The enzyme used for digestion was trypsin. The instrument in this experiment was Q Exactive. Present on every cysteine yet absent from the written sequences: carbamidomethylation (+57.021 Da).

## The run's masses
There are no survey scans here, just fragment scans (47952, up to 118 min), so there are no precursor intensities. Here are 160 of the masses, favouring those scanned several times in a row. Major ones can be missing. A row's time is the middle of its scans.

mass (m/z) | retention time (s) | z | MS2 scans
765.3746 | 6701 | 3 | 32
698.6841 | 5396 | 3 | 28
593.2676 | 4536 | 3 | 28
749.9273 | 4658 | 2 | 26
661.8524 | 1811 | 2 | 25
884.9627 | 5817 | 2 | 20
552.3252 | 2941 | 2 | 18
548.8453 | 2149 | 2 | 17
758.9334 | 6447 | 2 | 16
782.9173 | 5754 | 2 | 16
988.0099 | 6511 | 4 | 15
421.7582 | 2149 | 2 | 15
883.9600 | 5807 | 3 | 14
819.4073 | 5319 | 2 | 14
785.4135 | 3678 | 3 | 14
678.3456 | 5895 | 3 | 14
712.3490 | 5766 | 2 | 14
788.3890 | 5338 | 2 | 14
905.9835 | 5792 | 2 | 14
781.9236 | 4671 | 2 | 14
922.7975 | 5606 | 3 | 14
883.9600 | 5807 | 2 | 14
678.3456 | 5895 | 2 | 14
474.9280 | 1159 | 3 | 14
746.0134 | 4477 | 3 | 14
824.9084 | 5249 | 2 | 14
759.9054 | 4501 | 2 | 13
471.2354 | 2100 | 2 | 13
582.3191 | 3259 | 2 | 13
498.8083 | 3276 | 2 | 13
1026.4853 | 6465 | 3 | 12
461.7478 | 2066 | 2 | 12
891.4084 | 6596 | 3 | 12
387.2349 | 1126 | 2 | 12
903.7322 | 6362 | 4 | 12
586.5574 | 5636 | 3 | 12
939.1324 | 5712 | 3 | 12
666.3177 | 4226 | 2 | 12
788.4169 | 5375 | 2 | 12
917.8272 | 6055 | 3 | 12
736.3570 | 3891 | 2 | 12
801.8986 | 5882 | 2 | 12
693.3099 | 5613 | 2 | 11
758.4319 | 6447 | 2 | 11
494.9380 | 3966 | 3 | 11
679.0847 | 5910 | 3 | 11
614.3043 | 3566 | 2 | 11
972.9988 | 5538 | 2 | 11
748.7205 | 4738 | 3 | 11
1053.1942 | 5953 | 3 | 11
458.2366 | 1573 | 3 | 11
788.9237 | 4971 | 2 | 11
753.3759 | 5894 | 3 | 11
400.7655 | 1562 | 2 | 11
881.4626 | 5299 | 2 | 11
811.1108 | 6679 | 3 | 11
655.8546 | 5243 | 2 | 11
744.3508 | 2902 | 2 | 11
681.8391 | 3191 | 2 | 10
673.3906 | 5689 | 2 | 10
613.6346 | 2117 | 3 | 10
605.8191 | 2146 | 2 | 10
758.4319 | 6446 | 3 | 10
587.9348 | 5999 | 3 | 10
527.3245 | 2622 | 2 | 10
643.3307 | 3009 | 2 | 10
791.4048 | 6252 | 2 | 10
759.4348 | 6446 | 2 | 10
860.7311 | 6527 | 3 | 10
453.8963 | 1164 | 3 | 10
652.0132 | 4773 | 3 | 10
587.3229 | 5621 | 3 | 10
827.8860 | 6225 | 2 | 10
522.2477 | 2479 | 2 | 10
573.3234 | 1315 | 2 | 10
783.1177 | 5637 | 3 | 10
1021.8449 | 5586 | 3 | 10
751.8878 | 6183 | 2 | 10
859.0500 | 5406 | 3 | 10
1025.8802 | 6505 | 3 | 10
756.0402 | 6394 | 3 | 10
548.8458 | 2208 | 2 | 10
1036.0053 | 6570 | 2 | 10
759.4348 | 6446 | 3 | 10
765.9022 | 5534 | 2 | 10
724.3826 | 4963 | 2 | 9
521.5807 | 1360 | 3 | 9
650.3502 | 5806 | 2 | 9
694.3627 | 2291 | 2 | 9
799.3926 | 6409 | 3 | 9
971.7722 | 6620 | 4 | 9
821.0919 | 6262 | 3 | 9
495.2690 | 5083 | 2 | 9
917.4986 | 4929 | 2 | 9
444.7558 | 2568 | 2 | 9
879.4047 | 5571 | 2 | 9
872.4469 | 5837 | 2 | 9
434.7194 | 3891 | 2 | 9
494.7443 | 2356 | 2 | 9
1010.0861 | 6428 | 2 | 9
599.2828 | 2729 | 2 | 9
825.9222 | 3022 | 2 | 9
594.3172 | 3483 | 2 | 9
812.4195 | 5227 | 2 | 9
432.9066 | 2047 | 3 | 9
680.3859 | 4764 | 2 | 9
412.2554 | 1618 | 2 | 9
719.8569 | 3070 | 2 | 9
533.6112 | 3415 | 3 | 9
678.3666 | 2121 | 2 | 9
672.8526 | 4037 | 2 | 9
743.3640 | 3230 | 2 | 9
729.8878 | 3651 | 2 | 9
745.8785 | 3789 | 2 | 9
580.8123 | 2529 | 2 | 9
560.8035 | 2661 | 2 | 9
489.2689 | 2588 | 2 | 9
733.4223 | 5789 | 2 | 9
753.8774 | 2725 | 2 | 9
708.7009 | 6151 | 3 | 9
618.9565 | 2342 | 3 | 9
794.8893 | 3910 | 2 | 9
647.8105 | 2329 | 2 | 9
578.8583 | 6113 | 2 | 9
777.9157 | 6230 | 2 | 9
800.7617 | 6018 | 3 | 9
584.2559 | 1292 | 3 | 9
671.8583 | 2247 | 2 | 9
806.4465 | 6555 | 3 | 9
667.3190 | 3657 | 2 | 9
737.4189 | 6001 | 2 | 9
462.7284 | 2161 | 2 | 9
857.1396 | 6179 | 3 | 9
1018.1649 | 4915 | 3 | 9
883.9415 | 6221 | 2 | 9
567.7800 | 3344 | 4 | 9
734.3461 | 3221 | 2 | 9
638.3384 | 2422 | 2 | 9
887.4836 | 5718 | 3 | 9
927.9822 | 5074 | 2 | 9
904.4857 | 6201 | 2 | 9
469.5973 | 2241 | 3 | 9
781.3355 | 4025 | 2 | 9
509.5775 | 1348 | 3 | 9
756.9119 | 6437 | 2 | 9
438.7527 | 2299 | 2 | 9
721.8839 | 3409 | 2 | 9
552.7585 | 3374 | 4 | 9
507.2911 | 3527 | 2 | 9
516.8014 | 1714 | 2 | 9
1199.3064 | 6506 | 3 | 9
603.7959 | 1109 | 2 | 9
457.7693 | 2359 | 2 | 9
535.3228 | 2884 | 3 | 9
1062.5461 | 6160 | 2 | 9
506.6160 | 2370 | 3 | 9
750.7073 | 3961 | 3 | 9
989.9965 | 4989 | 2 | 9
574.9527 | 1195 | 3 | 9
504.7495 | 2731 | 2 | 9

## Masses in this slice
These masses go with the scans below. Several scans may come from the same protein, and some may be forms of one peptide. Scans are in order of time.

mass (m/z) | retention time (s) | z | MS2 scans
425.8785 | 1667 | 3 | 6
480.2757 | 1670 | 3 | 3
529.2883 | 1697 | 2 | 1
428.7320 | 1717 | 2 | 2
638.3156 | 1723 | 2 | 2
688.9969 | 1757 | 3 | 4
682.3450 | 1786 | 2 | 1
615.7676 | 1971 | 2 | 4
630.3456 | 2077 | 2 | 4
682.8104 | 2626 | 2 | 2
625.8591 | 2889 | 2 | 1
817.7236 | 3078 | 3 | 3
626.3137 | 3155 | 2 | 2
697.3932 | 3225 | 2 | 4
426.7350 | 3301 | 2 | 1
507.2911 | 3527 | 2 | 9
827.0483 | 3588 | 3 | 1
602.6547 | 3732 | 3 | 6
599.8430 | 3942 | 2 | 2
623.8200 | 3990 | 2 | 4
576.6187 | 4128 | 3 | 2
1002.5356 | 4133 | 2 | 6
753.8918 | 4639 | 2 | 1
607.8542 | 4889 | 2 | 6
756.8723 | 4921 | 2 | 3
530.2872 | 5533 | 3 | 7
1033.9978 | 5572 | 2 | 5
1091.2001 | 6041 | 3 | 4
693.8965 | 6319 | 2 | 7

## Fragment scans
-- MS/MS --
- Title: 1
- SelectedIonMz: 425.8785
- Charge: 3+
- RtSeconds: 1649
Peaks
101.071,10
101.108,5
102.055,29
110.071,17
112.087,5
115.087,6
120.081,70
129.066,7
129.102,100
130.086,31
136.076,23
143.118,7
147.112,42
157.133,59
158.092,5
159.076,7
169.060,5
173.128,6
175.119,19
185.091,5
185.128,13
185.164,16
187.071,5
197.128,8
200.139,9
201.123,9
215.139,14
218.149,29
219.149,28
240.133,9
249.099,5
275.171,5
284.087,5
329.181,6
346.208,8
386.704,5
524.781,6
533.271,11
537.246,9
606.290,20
Likeliest peptide: ALEGDEKWEAK
Match confidence: fairly high, 90%
Fragment ions:
K immonium	101.108
E immonium	102.055
y1-H2O	129.102
y1-NH3	130.086
y1	147.112
a2	157.133
b2	185.128
y2-H2O	200.139
y2-NH3	201.123
y2	218.149
y3-H2O	329.181
y6-H2O 2+	386.704
y4	533.271
y9-H2O 2+	537.246

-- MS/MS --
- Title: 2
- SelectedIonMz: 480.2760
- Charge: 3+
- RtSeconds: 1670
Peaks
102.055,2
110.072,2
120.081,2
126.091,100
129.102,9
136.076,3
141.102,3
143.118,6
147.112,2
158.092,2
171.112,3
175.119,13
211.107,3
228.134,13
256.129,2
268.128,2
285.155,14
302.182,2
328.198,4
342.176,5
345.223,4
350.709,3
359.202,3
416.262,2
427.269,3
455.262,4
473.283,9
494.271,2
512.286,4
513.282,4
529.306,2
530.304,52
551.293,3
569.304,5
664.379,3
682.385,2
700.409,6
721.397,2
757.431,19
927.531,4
Likeliest peptide: TSNVKNLLGHISR
Match confidence: fairly high, 90%
Fragment ions:
H immonium	110.072
y1-NH3	158.092
y1	175.119
y8 2+	455.262
y4	512.286
y6-H2O	664.379
b7	757.431
b9	927.531

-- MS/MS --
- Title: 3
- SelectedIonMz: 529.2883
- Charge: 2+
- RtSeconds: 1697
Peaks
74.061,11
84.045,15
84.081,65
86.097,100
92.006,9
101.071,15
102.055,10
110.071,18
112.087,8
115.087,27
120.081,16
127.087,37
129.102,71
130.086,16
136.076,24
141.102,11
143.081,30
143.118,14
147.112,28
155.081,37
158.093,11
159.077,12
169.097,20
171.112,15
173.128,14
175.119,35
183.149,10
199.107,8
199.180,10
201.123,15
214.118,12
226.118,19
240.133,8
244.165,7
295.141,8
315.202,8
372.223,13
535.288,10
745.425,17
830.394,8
Likeliest peptide: GPASPIYGPAK
Match confidence: high, 99%
Fragment ions:
K-NH3 immonium	84.081
L/I immonium	86.097
a2	127.087
y1-H2O	129.102
y1-NH3	130.086
Y immonium	136.076
int. PA-CO	141.102
y1	147.112
b2	155.081
int. AS	159.077
int. PA	169.097
y2-NH3	201.123
b3	226.118
b4-H2O	295.141
y3	315.202
y4	372.223
y5	535.288
y7	745.425

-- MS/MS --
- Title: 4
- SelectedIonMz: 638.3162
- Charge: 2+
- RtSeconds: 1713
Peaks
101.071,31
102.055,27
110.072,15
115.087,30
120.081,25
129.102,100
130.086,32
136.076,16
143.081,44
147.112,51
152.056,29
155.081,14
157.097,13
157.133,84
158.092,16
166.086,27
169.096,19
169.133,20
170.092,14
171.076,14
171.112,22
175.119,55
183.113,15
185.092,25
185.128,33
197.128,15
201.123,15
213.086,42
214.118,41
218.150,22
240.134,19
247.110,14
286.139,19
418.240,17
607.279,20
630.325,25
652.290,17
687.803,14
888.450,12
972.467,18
Same neutral mass as scan 1, in a different charge state. Recurring here: scan 1's b2, y1 and y2.
Likeliest peptide: ALEGDEKWEAK
Match confidence: fairly high, 90%
Fragment ions:
E immonium	102.055
y1-H2O	129.102
y1-NH3	130.086
y1	147.112
a2	157.133
b2	185.128
y2-NH3	201.123
y2	218.150

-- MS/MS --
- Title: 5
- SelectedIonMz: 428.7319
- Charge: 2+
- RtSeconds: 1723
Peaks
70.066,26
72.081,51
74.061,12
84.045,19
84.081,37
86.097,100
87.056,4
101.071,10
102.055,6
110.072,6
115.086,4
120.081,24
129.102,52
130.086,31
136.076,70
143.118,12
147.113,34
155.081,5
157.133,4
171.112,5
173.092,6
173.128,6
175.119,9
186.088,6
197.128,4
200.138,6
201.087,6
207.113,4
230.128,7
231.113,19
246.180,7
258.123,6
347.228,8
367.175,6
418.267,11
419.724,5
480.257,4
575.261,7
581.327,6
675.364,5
Likeliest peptide: QFYATVK
Match confidence: high, 99%
Fragment ions:
V immonium	72.081
T immonium	74.061
Q-NH3 immonium	84.045
K-NH3 immonium	84.081
a1	101.071
F immonium	120.081
y1-H2O	129.102
y1-NH3	130.086
Y immonium	136.076
y1	147.113
int. AT-H2O	155.081
int. AT	173.092
y2	246.180
b2-H2O	258.123
y3	347.228
y4	418.267
precursor-H2O 2+	419.724
y5	581.327

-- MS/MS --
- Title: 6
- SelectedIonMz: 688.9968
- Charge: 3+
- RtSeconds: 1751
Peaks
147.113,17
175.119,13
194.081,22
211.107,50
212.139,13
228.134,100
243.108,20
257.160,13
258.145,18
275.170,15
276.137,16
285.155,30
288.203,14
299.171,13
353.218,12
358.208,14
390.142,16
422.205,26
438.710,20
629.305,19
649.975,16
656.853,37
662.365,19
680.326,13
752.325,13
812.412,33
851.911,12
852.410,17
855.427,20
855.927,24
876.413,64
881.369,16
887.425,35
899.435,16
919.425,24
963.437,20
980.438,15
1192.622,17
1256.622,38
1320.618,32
Likeliest peptide: VQAGNMKPM[Dioxidation]LSPEEVM[Oxidation]QK
Match confidence: very low, 25%
Competing matches: VQAGNM[Dioxidation]KPMLSPEEVM[Oxidation]QK - very low, 15%
These differ only in where the modification sits.
Fragment ions for the leading candidate:
y1	147.113
b2-NH3	211.107
b2	228.134
int. AGN	243.108
y2-H2O	257.160
y2-NH3	258.145
y2	275.170
b3	299.171
y3-CH4SO	358.208
y3	422.205
y7 2+	438.710
y7-CH4SO	812.412
y7	876.413
y16-CH4SO 2+	887.425
y16 2+	919.425
y8	963.437

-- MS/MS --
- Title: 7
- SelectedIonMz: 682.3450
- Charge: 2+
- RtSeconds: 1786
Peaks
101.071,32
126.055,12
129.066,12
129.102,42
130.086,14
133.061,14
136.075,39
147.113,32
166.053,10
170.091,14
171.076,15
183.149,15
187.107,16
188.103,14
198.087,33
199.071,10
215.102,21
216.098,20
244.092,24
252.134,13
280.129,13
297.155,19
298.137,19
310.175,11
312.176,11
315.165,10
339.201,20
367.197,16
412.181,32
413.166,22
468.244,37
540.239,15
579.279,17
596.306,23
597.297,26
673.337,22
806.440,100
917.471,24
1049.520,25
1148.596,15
Likeliest peptide: QSVDQPIQTGYK
Match confidence: high, 99%
Fragment ions:
a1	101.071
y1-H2O	129.102
y1-NH3	130.086
Y immonium	136.075
y1	147.113
int. SV	187.107
a2	188.103
b2-H2O	198.087
b2-NH3	199.071
int. VD	215.102
b2	216.098
int. DQ	244.092
b3-H2O	297.155
b3-NH3	298.137
y2	310.175
b3	315.165
int. QPI	339.201
y3	367.197
b4-H2O	412.181
b4-NH3	413.166
y4	468.244
b5-H2O	540.239
y5-NH3	579.279
y5	596.306
precursor-H2O 2+	673.337
y7	806.440
y8-NH3	917.471
y9	1049.520
y10	1148.596

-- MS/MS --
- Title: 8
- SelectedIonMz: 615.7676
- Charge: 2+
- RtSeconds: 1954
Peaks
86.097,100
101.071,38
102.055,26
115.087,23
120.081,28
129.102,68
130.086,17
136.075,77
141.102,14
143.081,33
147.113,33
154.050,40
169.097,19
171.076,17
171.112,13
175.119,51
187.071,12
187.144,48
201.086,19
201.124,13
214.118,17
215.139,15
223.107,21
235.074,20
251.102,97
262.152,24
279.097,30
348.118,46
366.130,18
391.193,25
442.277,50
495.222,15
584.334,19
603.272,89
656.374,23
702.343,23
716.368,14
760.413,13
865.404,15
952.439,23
Likeliest peptide: DYSYVPDESR
Match confidence: high, 99%
Fragment ions:
E immonium	102.055
Y immonium	136.075
y1	175.119
a2	251.102
y2	262.152
b2	279.097
b3-H2O	348.118
b3	366.130
y3	391.193
y5	603.272
y6	702.343
y7	865.404
y8	952.439

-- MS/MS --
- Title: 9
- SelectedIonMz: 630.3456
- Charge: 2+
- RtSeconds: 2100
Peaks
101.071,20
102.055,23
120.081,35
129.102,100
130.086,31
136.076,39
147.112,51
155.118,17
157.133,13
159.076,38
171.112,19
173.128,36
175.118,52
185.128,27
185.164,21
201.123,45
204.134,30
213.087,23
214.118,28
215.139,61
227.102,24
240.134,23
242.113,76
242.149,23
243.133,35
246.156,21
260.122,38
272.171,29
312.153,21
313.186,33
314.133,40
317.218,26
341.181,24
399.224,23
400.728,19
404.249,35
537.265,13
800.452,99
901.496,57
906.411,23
Likeliest peptide: TGTVTPDVATAVK
Match confidence: high, 99%
Fragment ions:
y1-H2O	129.102
y1-NH3	130.086
y1	147.112
b2	159.076
b3-H2O	242.113
b3	260.122
int. PDV	312.153
int. TPD	314.133
y3	317.218
b4-H2O	341.181
int. TVTP	399.224
y8 2+	400.728
y8	800.452
y9	901.496

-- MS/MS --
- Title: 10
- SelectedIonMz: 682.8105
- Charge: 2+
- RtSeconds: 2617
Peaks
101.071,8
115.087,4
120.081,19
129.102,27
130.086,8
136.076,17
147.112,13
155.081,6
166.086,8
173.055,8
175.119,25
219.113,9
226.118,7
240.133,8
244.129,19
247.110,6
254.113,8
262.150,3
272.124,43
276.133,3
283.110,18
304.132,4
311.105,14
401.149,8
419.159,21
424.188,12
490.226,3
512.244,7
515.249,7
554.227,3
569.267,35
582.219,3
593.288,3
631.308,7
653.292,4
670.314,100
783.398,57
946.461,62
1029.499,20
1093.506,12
Likeliest peptide: unassigned

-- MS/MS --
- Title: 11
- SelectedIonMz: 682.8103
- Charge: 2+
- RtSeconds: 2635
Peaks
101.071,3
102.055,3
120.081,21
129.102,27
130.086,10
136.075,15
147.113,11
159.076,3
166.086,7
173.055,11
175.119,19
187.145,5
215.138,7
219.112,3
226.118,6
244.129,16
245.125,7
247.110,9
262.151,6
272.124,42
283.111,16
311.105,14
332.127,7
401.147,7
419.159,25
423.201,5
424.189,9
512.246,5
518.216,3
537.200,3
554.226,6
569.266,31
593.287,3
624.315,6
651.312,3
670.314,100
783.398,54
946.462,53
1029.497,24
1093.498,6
Likeliest peptide: none found

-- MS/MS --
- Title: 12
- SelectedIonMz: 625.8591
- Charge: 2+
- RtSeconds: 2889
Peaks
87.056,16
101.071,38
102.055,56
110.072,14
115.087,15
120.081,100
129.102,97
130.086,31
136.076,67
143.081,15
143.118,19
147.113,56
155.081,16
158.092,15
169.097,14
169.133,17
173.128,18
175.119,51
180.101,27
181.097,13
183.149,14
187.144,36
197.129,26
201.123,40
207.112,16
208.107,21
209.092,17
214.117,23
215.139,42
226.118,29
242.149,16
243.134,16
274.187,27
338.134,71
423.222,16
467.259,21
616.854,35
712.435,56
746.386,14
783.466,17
Likeliest peptide: QPELAPQLQVK
Match confidence: fairly high, 90%
Fragment ions:
a1	101.071
E immonium	102.055
y1-H2O	129.102
y1-NH3	130.086
y1	147.113
b2-H2O	208.107
b2-NH3	209.092
b2	226.118
b3-NH3	338.134
int. PQLQ	467.259
precursor-H2O 2+	616.854
y6	712.435
b7-H2O	746.386
y7	783.466

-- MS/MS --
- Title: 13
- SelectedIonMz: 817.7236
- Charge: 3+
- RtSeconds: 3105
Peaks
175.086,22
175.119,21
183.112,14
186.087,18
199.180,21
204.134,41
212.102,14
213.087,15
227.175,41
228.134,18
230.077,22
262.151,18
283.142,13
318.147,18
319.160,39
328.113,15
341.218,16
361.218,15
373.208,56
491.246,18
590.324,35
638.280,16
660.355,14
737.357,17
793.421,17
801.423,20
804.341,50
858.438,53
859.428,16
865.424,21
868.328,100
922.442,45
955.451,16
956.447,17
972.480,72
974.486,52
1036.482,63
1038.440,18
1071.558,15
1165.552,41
Likeliest peptide: ILNPNASFDNTEVNGGAM[Oxidation]TQVSR
Match confidence: high, 99%
Fragment ions:
y1	175.119
int. GGA	186.087
a2	199.180
b2	227.175
y2	262.151
int. PNA	283.142
b3	341.218
y3	361.218
y5	590.324
y6	737.357
y8-CH4SO	801.423
y9-CH4SO	858.438
y8	865.424
y9	922.442
b9-NH3	955.451
b9-NH3 13C	956.447
b9	972.480
y10	1036.482
y11-CH4SO	1071.558

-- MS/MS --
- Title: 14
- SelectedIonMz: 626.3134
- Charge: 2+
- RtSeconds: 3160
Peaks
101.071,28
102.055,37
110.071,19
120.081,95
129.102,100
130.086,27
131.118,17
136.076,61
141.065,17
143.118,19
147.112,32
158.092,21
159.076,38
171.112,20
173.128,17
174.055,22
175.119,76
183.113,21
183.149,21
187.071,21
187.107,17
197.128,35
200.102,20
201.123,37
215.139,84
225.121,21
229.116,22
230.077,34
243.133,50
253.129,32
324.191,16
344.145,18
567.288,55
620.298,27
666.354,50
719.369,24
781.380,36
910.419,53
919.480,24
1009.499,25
Likeliest peptide: ELVEDVGTFSR
Match confidence: high, 99%
Fragment ions:
a1	102.055
F immonium	120.081
int. GT-H2O	141.065
y1-NH3	158.092
int. GT	159.076
y1	175.119
int. VE-CO	201.123
a2	215.139
b2-H2O	225.121
int. VE	229.116
b2	243.133
b3-H2O	324.191
int. VED	344.145
y5	567.288
y6	666.354
y7	781.380
y8	910.419
y9	1009.499

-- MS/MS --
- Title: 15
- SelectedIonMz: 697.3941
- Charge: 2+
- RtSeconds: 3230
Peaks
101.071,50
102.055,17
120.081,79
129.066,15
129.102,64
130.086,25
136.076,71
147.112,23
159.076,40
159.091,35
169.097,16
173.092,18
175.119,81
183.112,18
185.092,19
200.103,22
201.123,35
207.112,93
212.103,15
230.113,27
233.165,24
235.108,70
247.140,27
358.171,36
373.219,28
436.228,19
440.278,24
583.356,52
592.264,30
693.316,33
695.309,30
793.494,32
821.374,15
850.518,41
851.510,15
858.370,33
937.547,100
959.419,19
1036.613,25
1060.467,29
Likeliest peptide: TGAQVSGPIPLPTR
Match confidence: high, 99%
Fragment ions:
Q immonium	101.071
b2	159.076
y1	175.119
b3-H2O	212.103
b3	230.113
b4	358.171
y3	373.219
y5	583.356
y7	793.494
y8	850.518
y9	937.547
y10	1036.613

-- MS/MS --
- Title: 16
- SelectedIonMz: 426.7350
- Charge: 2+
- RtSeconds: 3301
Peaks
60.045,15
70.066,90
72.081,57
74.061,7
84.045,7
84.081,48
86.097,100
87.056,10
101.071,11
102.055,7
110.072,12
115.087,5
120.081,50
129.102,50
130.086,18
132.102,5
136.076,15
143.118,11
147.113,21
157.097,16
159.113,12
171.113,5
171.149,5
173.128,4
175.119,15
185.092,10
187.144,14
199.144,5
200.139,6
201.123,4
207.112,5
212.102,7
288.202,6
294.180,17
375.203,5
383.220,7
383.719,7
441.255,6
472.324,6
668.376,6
Likeliest peptide: SPNIFFK
Match confidence: high, 99%
Fragment ions:
a1	60.045
P immonium	70.066
K-NH3 immonium	84.081
L/I immonium	86.097
N immonium	87.056
F immonium	120.081
y1-H2O	129.102
y1-NH3	130.086
y1	147.113
a2	157.097
b2	185.092
int. PN	212.102
y2	294.180
int. NIF	375.203
y6 2+	383.220
y5	668.376

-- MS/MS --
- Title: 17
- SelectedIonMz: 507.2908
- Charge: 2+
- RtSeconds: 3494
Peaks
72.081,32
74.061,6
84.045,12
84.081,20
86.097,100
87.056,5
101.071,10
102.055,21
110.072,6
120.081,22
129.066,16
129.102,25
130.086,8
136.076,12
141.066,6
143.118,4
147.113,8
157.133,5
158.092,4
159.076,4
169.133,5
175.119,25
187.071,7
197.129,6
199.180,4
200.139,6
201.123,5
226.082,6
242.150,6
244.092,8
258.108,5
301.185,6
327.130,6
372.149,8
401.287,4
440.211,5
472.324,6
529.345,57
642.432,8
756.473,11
Likeliest peptide: AGENIGALLR
Match confidence: high, 99%
Fragment ions:
E-H2O immonium	84.045
L/I immonium	86.097
N immonium	87.056
a2	101.071
E immonium	102.055
b2	129.066
y1-NH3	158.092
int. GE-CO	159.076
y1	175.119
int. GE	187.071
int. EN-H2O	226.082
int. IGA	242.150
int. EN	244.092
b3	258.108
b4	372.149
y3	401.287
y4	472.324
y5	529.345
y6	642.432
y7	756.473

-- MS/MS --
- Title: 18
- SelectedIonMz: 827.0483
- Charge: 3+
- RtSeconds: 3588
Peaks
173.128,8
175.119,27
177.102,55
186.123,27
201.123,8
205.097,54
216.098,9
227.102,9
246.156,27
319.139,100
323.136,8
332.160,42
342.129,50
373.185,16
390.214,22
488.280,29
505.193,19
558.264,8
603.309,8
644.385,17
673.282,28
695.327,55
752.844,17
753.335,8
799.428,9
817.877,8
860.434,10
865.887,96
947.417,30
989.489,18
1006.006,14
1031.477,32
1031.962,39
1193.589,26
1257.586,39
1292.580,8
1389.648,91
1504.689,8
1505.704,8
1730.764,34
Likeliest peptide: GFNVPAYPEDPTTDEEKDVEAR
Match confidence: high, 99%
Fragment ions:
y1	175.119
a2	177.102
b2	205.097
int. PE	227.102
y2	246.156
b3	319.139
int. PAY	332.160
int. PED	342.129
int. YPED	505.193
int. PAYPED	673.282
y12 2+	695.327
y13 2+	752.844
y15 2+	865.887
y16 2+	947.417
y18 2+	1031.477
y11	1292.580
b13	1389.648
y13	1504.689
y13 13C	1505.704
y15	1730.764

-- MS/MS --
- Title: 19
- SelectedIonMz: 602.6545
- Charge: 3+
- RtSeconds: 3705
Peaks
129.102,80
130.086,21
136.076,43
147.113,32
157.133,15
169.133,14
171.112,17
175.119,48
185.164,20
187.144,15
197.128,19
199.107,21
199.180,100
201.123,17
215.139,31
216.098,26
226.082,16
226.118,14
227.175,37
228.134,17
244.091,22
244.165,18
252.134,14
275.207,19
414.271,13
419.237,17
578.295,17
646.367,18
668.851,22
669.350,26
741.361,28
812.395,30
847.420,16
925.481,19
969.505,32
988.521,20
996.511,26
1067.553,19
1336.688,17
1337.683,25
Likeliest peptide: IINEPTAAALAYGMDKK
Match confidence: high, 99%
Fragment ions:
y1-H2O	129.102
y1-NH3	130.086
Y immonium	136.076
y1	147.113
int. PT-CO	171.112
int. PT	199.107
a2	199.180
int. NE-CO	216.098
int. NE-H2O	226.082
b2	227.175
int. IN	228.134
int. NE	244.091
y4-H2O 2+	252.134
y2	275.207
y5	578.295
y13 2+	668.851
y13 2+ 13C	669.350
y6	741.361
y7	812.395
y8	925.481
y9	996.511
y10	1067.553
y13	1336.688
y13 13C	1337.683

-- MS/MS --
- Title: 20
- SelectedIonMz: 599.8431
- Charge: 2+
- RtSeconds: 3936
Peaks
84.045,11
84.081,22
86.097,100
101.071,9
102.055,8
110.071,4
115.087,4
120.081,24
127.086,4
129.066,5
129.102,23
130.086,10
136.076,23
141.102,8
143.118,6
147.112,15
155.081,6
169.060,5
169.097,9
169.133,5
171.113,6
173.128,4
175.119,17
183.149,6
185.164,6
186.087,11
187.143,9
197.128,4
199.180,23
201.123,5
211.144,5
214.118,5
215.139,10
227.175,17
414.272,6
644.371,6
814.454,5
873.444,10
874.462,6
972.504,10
Likeliest peptide: LLVNDDLLQR
Match confidence: fairly high, 90%
Fragment ions:
Q-NH3 immonium	84.045
L/I immonium	86.097
Q immonium	101.071
y1	175.119
a2	199.180
b2	227.175
y5	644.371
y7	873.444
y8	972.504

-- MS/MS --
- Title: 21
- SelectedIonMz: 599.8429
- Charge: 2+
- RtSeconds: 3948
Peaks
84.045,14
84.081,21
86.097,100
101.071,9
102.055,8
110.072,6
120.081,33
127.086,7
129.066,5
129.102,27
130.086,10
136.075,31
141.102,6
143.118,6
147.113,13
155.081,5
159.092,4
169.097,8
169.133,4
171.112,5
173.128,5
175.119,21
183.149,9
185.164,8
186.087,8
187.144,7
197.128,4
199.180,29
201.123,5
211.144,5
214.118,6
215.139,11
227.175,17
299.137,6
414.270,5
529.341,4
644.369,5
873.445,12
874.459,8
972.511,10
Same precursor as scan 20 and at about the same time. The peaks in common include scan 20's b2, y1, y5, y7 and y8.
Likeliest peptide: LLVNDDLLQR
Match confidence: high, 99%
Fragment ions:
Q-NH3 immonium	84.045
L/I immonium	86.097
Q immonium	101.071
y1	175.119
a2	199.180
b2	227.175
y4	529.341
y5	644.369
y7	873.445
y8	972.511

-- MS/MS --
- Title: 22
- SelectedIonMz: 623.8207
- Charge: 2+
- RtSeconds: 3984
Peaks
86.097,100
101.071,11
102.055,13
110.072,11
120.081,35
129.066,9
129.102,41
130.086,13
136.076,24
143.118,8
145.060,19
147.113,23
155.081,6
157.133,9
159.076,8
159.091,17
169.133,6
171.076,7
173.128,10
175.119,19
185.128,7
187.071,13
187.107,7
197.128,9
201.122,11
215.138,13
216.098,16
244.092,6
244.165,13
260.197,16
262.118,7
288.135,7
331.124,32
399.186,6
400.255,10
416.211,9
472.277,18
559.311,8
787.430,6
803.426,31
Likeliest peptide: SGADLPFSPDLK
Match confidence: high, 99%
Fragment ions:
L/I immonium	86.097
int. GA-CO	101.071
F immonium	120.081
int. GA	129.066
y1-H2O	129.102
y1-NH3	130.086
b2	145.060
y1	147.113
int. AD-CO	159.076
int. AD	187.071
b3	216.098
int. GAD	244.092
y2	260.197
b4	331.124
y4	472.277
y5	559.311
y7	803.426

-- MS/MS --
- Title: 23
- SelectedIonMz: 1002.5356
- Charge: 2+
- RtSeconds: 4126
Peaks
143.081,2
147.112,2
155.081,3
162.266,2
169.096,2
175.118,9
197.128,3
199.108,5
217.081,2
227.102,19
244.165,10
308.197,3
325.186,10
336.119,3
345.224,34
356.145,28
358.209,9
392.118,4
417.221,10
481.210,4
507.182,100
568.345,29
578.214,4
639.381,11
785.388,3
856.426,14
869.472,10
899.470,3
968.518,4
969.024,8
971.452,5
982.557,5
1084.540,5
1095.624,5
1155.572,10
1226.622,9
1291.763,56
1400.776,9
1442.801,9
Likeliest peptide: [Acetyl]-MKNVNLNDLAVFTEVVR
Match confidence: low, 55%
Fragment ions:
y1	175.118
b7	856.426
b8	971.452
b9	1084.540
b10	1155.572

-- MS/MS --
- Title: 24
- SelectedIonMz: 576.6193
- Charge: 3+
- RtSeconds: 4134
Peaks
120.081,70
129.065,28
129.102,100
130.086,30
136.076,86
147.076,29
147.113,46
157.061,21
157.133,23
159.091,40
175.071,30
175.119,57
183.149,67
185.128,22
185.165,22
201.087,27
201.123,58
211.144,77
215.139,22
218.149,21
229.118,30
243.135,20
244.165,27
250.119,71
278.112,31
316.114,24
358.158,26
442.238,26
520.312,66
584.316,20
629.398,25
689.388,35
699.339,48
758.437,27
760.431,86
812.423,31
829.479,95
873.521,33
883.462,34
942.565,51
Likeliest peptide: SSAEDIELAIDAAH[Oxidation]AAK
Match confidence: medium, 70%
Fragment ions:
y1-H2O	129.102
y1-NH3	130.086
a2	147.076
y1	147.113
b2-H2O	157.061
b2	175.071
y2-NH3	201.123
y2	218.149
int. AED	316.114
int. EDI	358.158
y4	442.238
y6	584.316
y7	699.339
y8	812.423
y9	883.462

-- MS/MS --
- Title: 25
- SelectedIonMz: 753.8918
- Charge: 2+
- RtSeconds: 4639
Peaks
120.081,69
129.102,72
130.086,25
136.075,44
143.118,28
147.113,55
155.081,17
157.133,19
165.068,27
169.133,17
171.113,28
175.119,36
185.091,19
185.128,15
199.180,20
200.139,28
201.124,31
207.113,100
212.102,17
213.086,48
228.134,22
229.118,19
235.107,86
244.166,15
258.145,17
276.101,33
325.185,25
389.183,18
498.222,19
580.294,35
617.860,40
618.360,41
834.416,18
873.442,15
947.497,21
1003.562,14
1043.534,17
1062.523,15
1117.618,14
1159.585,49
Likeliest peptide: M[Oxidation]QLN[Deamidated]STEIAELIK
Match confidence: very low, 20%
Competing matches: M[Oxidation]QLNSTEIAELIK at M+1 - very low, 20%
Either deamidation, or the instrument picked a heavier isotope.
Fragment ions for the leading candidate:
y1-H2O	129.102
y1-NH3	130.086
y1	147.113
b2-CH4SO	212.102
b2	276.101
b3-CH4SO	325.185
b3	389.183
y9	1003.562

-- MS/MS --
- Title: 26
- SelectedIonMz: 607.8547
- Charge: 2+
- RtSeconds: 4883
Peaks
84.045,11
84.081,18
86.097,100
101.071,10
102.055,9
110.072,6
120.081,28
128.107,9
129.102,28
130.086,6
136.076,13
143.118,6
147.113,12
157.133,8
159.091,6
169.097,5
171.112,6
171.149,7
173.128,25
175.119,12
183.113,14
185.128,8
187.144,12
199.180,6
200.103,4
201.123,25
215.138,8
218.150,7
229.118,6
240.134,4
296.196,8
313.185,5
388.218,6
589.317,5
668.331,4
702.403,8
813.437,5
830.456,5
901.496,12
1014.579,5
Likeliest peptide: VTLAQLEEIAK
Match confidence: high, 99%
Fragment ions:
E-H2O immonium	84.045
K-NH3 immonium	84.081
L/I immonium	86.097
Q immonium	101.071
E immonium	102.055
y1-H2O	129.102
y1-NH3	130.086
y1	147.113
int. LA-CO	157.133
a2	173.128
b2-H2O	183.113
int. LA	185.128
int. TL-CO	187.144
int. AQ	200.103
b2	201.123
int. TL	215.138
y2	218.150
b3-H2O	296.196
int. LAQ	313.185
y5	589.317
y6	702.403
y7-NH3	813.437
y7	830.456
y8	901.496
y9	1014.579

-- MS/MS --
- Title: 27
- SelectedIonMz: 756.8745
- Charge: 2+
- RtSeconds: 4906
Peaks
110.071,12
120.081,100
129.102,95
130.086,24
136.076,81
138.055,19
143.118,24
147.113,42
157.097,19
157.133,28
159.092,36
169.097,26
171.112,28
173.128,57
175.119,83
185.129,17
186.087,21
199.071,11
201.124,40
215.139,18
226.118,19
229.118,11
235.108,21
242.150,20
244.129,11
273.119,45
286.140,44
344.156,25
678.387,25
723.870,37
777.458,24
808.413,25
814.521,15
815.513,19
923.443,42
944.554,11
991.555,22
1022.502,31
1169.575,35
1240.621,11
Likeliest peptide: SGQAFVDLYDLER
Match confidence: fairly high, 90%
Fragment ions:
F immonium	120.081
Y immonium	136.076
y1	175.119
b3	273.119
b4	344.156
y6	808.413
y7	923.443
y8	1022.502
y9	1169.575
y10	1240.621

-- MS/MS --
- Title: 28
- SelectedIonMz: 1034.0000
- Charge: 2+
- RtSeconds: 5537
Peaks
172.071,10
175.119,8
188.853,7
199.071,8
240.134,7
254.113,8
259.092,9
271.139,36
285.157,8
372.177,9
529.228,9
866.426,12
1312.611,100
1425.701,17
Likeliest peptide: NGVEEILPYGELSDFEQK
Match confidence: fairly high, 90%
Fragment ions:
b2	172.071
b3-NH3	254.113
int. EE	259.092
b3	271.139
int. EEI	372.177
b5	529.228
y7	866.426
y11	1312.611
y12	1425.701

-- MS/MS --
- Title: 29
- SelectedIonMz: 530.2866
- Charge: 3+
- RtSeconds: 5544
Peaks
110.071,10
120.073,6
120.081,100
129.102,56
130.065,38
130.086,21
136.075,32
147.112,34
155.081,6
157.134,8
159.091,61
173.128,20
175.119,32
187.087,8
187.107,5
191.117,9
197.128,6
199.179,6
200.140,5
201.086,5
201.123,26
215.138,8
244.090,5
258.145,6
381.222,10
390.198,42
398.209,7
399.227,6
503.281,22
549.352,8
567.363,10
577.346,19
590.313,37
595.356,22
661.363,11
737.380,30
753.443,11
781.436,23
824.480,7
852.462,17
Likeliest peptide: EIRPVWAFSLGGEK
Match confidence: high, 99%
Fragment ions:
F immonium	120.081
y1-H2O	129.102
y1-NH3	130.086
y1	147.112
W immonium	159.091
int. SL-CO	173.128
y4-NH3 2+	187.087
b3-H2O 2+	191.117
int. PV	197.128
int. SL	201.123
a2	215.138
int. GGE	244.090
y2-H2O	258.145
b3-H2O	381.222
y4	390.198
b3	399.227
y5	503.281
a5	567.363
b5-H2O	577.346
y6	590.313
b5	595.356
y7	737.380
a6	753.443
b6	781.436
a7	824.480
b7	852.462

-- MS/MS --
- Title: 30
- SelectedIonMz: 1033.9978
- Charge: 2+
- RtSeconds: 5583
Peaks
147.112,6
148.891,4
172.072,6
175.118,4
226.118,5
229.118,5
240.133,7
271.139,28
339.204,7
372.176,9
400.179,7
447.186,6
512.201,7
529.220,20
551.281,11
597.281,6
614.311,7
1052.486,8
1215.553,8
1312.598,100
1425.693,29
Same precursor as scan 28. The peaks in common include that scan's b2, b3, b5, y11 and y12.
Likeliest peptide: NGVEEILPYGELSDFEQK
Match confidence: high, 99%
Fragment ions:
y1	147.112
b2	172.072
int. VE	229.118
b3	271.139
int. EEI	372.176
b4	400.179
int. PYGE	447.186
b5-NH3	512.201
b5	529.220
y4	551.281
y9	1052.486
y10	1215.553
y11	1312.598
y12	1425.693

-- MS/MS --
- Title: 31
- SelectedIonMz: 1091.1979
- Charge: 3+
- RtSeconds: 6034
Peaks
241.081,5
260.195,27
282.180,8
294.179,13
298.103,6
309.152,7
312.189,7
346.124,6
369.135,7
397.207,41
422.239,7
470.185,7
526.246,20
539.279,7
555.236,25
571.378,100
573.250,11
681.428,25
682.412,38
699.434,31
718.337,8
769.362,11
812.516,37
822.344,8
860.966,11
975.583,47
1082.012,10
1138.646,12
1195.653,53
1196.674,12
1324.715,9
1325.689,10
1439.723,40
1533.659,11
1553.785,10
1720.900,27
Likeliest peptide: no peptide assigned

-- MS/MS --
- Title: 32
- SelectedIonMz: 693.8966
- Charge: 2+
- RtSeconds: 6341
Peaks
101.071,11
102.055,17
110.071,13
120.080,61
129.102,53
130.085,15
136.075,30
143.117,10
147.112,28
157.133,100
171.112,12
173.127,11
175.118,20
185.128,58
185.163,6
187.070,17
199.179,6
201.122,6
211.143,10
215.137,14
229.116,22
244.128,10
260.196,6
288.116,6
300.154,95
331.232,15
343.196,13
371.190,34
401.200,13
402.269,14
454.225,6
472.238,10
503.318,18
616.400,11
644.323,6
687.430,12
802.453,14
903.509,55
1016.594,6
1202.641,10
Likeliest peptide: ALDALTDAITAALK
Match confidence: high, 99%
Fragment ions:
y1-H2O	129.102
y1-NH3	130.085
y1	147.112
a2	157.133
b2	185.128
int. DA	187.070
int. LD-CO	201.122
int. LT	215.137
int. LD	229.116
int. TAA	244.128
y2	260.196
int. TDA	288.116
b3	300.154
y3	331.232
a4	343.196
b4	371.190
int. DALT	401.200
y4	402.269
y5	503.318
y6	616.400
y7	687.430
y8	802.453
y9	903.509
y10	1016.594

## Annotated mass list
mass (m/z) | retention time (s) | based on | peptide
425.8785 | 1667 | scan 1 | ALEGDEKWEAK
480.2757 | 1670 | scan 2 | TSNVKNLLGHISR
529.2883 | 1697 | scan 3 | GPASPIYGPAK
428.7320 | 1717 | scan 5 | QFYATVK
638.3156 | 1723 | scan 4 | ALEGDEKWEAK
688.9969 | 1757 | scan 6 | VQAGNMKPM[Dioxidation]LSPEEVM[Oxidation]QK (only a guess)
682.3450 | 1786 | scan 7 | QSVDQPIQTGYK
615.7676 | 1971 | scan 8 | DYSYVPDESR
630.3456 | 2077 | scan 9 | TGTVTPDVATAVK
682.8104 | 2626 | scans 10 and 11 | unknown
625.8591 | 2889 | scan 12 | QPELAPQLQVK
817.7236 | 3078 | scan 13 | ILNPNASFDNTEVNGGAM[Oxidation]TQVSR
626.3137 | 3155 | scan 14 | ELVEDVGTFSR
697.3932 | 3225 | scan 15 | TGAQVSGPIPLPTR
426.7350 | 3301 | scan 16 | SPNIFFK
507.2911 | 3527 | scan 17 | AGENIGALLR
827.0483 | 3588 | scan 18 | GFNVPAYPEDPTTDEEKDVEAR
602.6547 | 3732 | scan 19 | IINEPTAAALAYGMDKK
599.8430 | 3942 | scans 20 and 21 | LLVNDDLLQR
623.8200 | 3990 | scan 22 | SGADLPFSPDLK
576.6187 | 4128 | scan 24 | SSAEDIELAIDAAH[Oxidation]AAK (uncertain)
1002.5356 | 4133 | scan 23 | [Acetyl]-MKNVNLNDLAVFTEVVR (uncertain)
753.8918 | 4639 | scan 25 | M[Oxidation]QLN[Deamidated]STEIAELIK (only a guess)
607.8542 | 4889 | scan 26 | VTLAQLEEIAK
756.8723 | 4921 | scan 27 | SGQAFVDLYDLER
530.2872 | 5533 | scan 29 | EIRPVWAFSLGGEK
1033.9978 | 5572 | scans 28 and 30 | NGVEEILPYGELSDFEQK
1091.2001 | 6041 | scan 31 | unknown
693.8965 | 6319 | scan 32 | ALDALTDAITAALK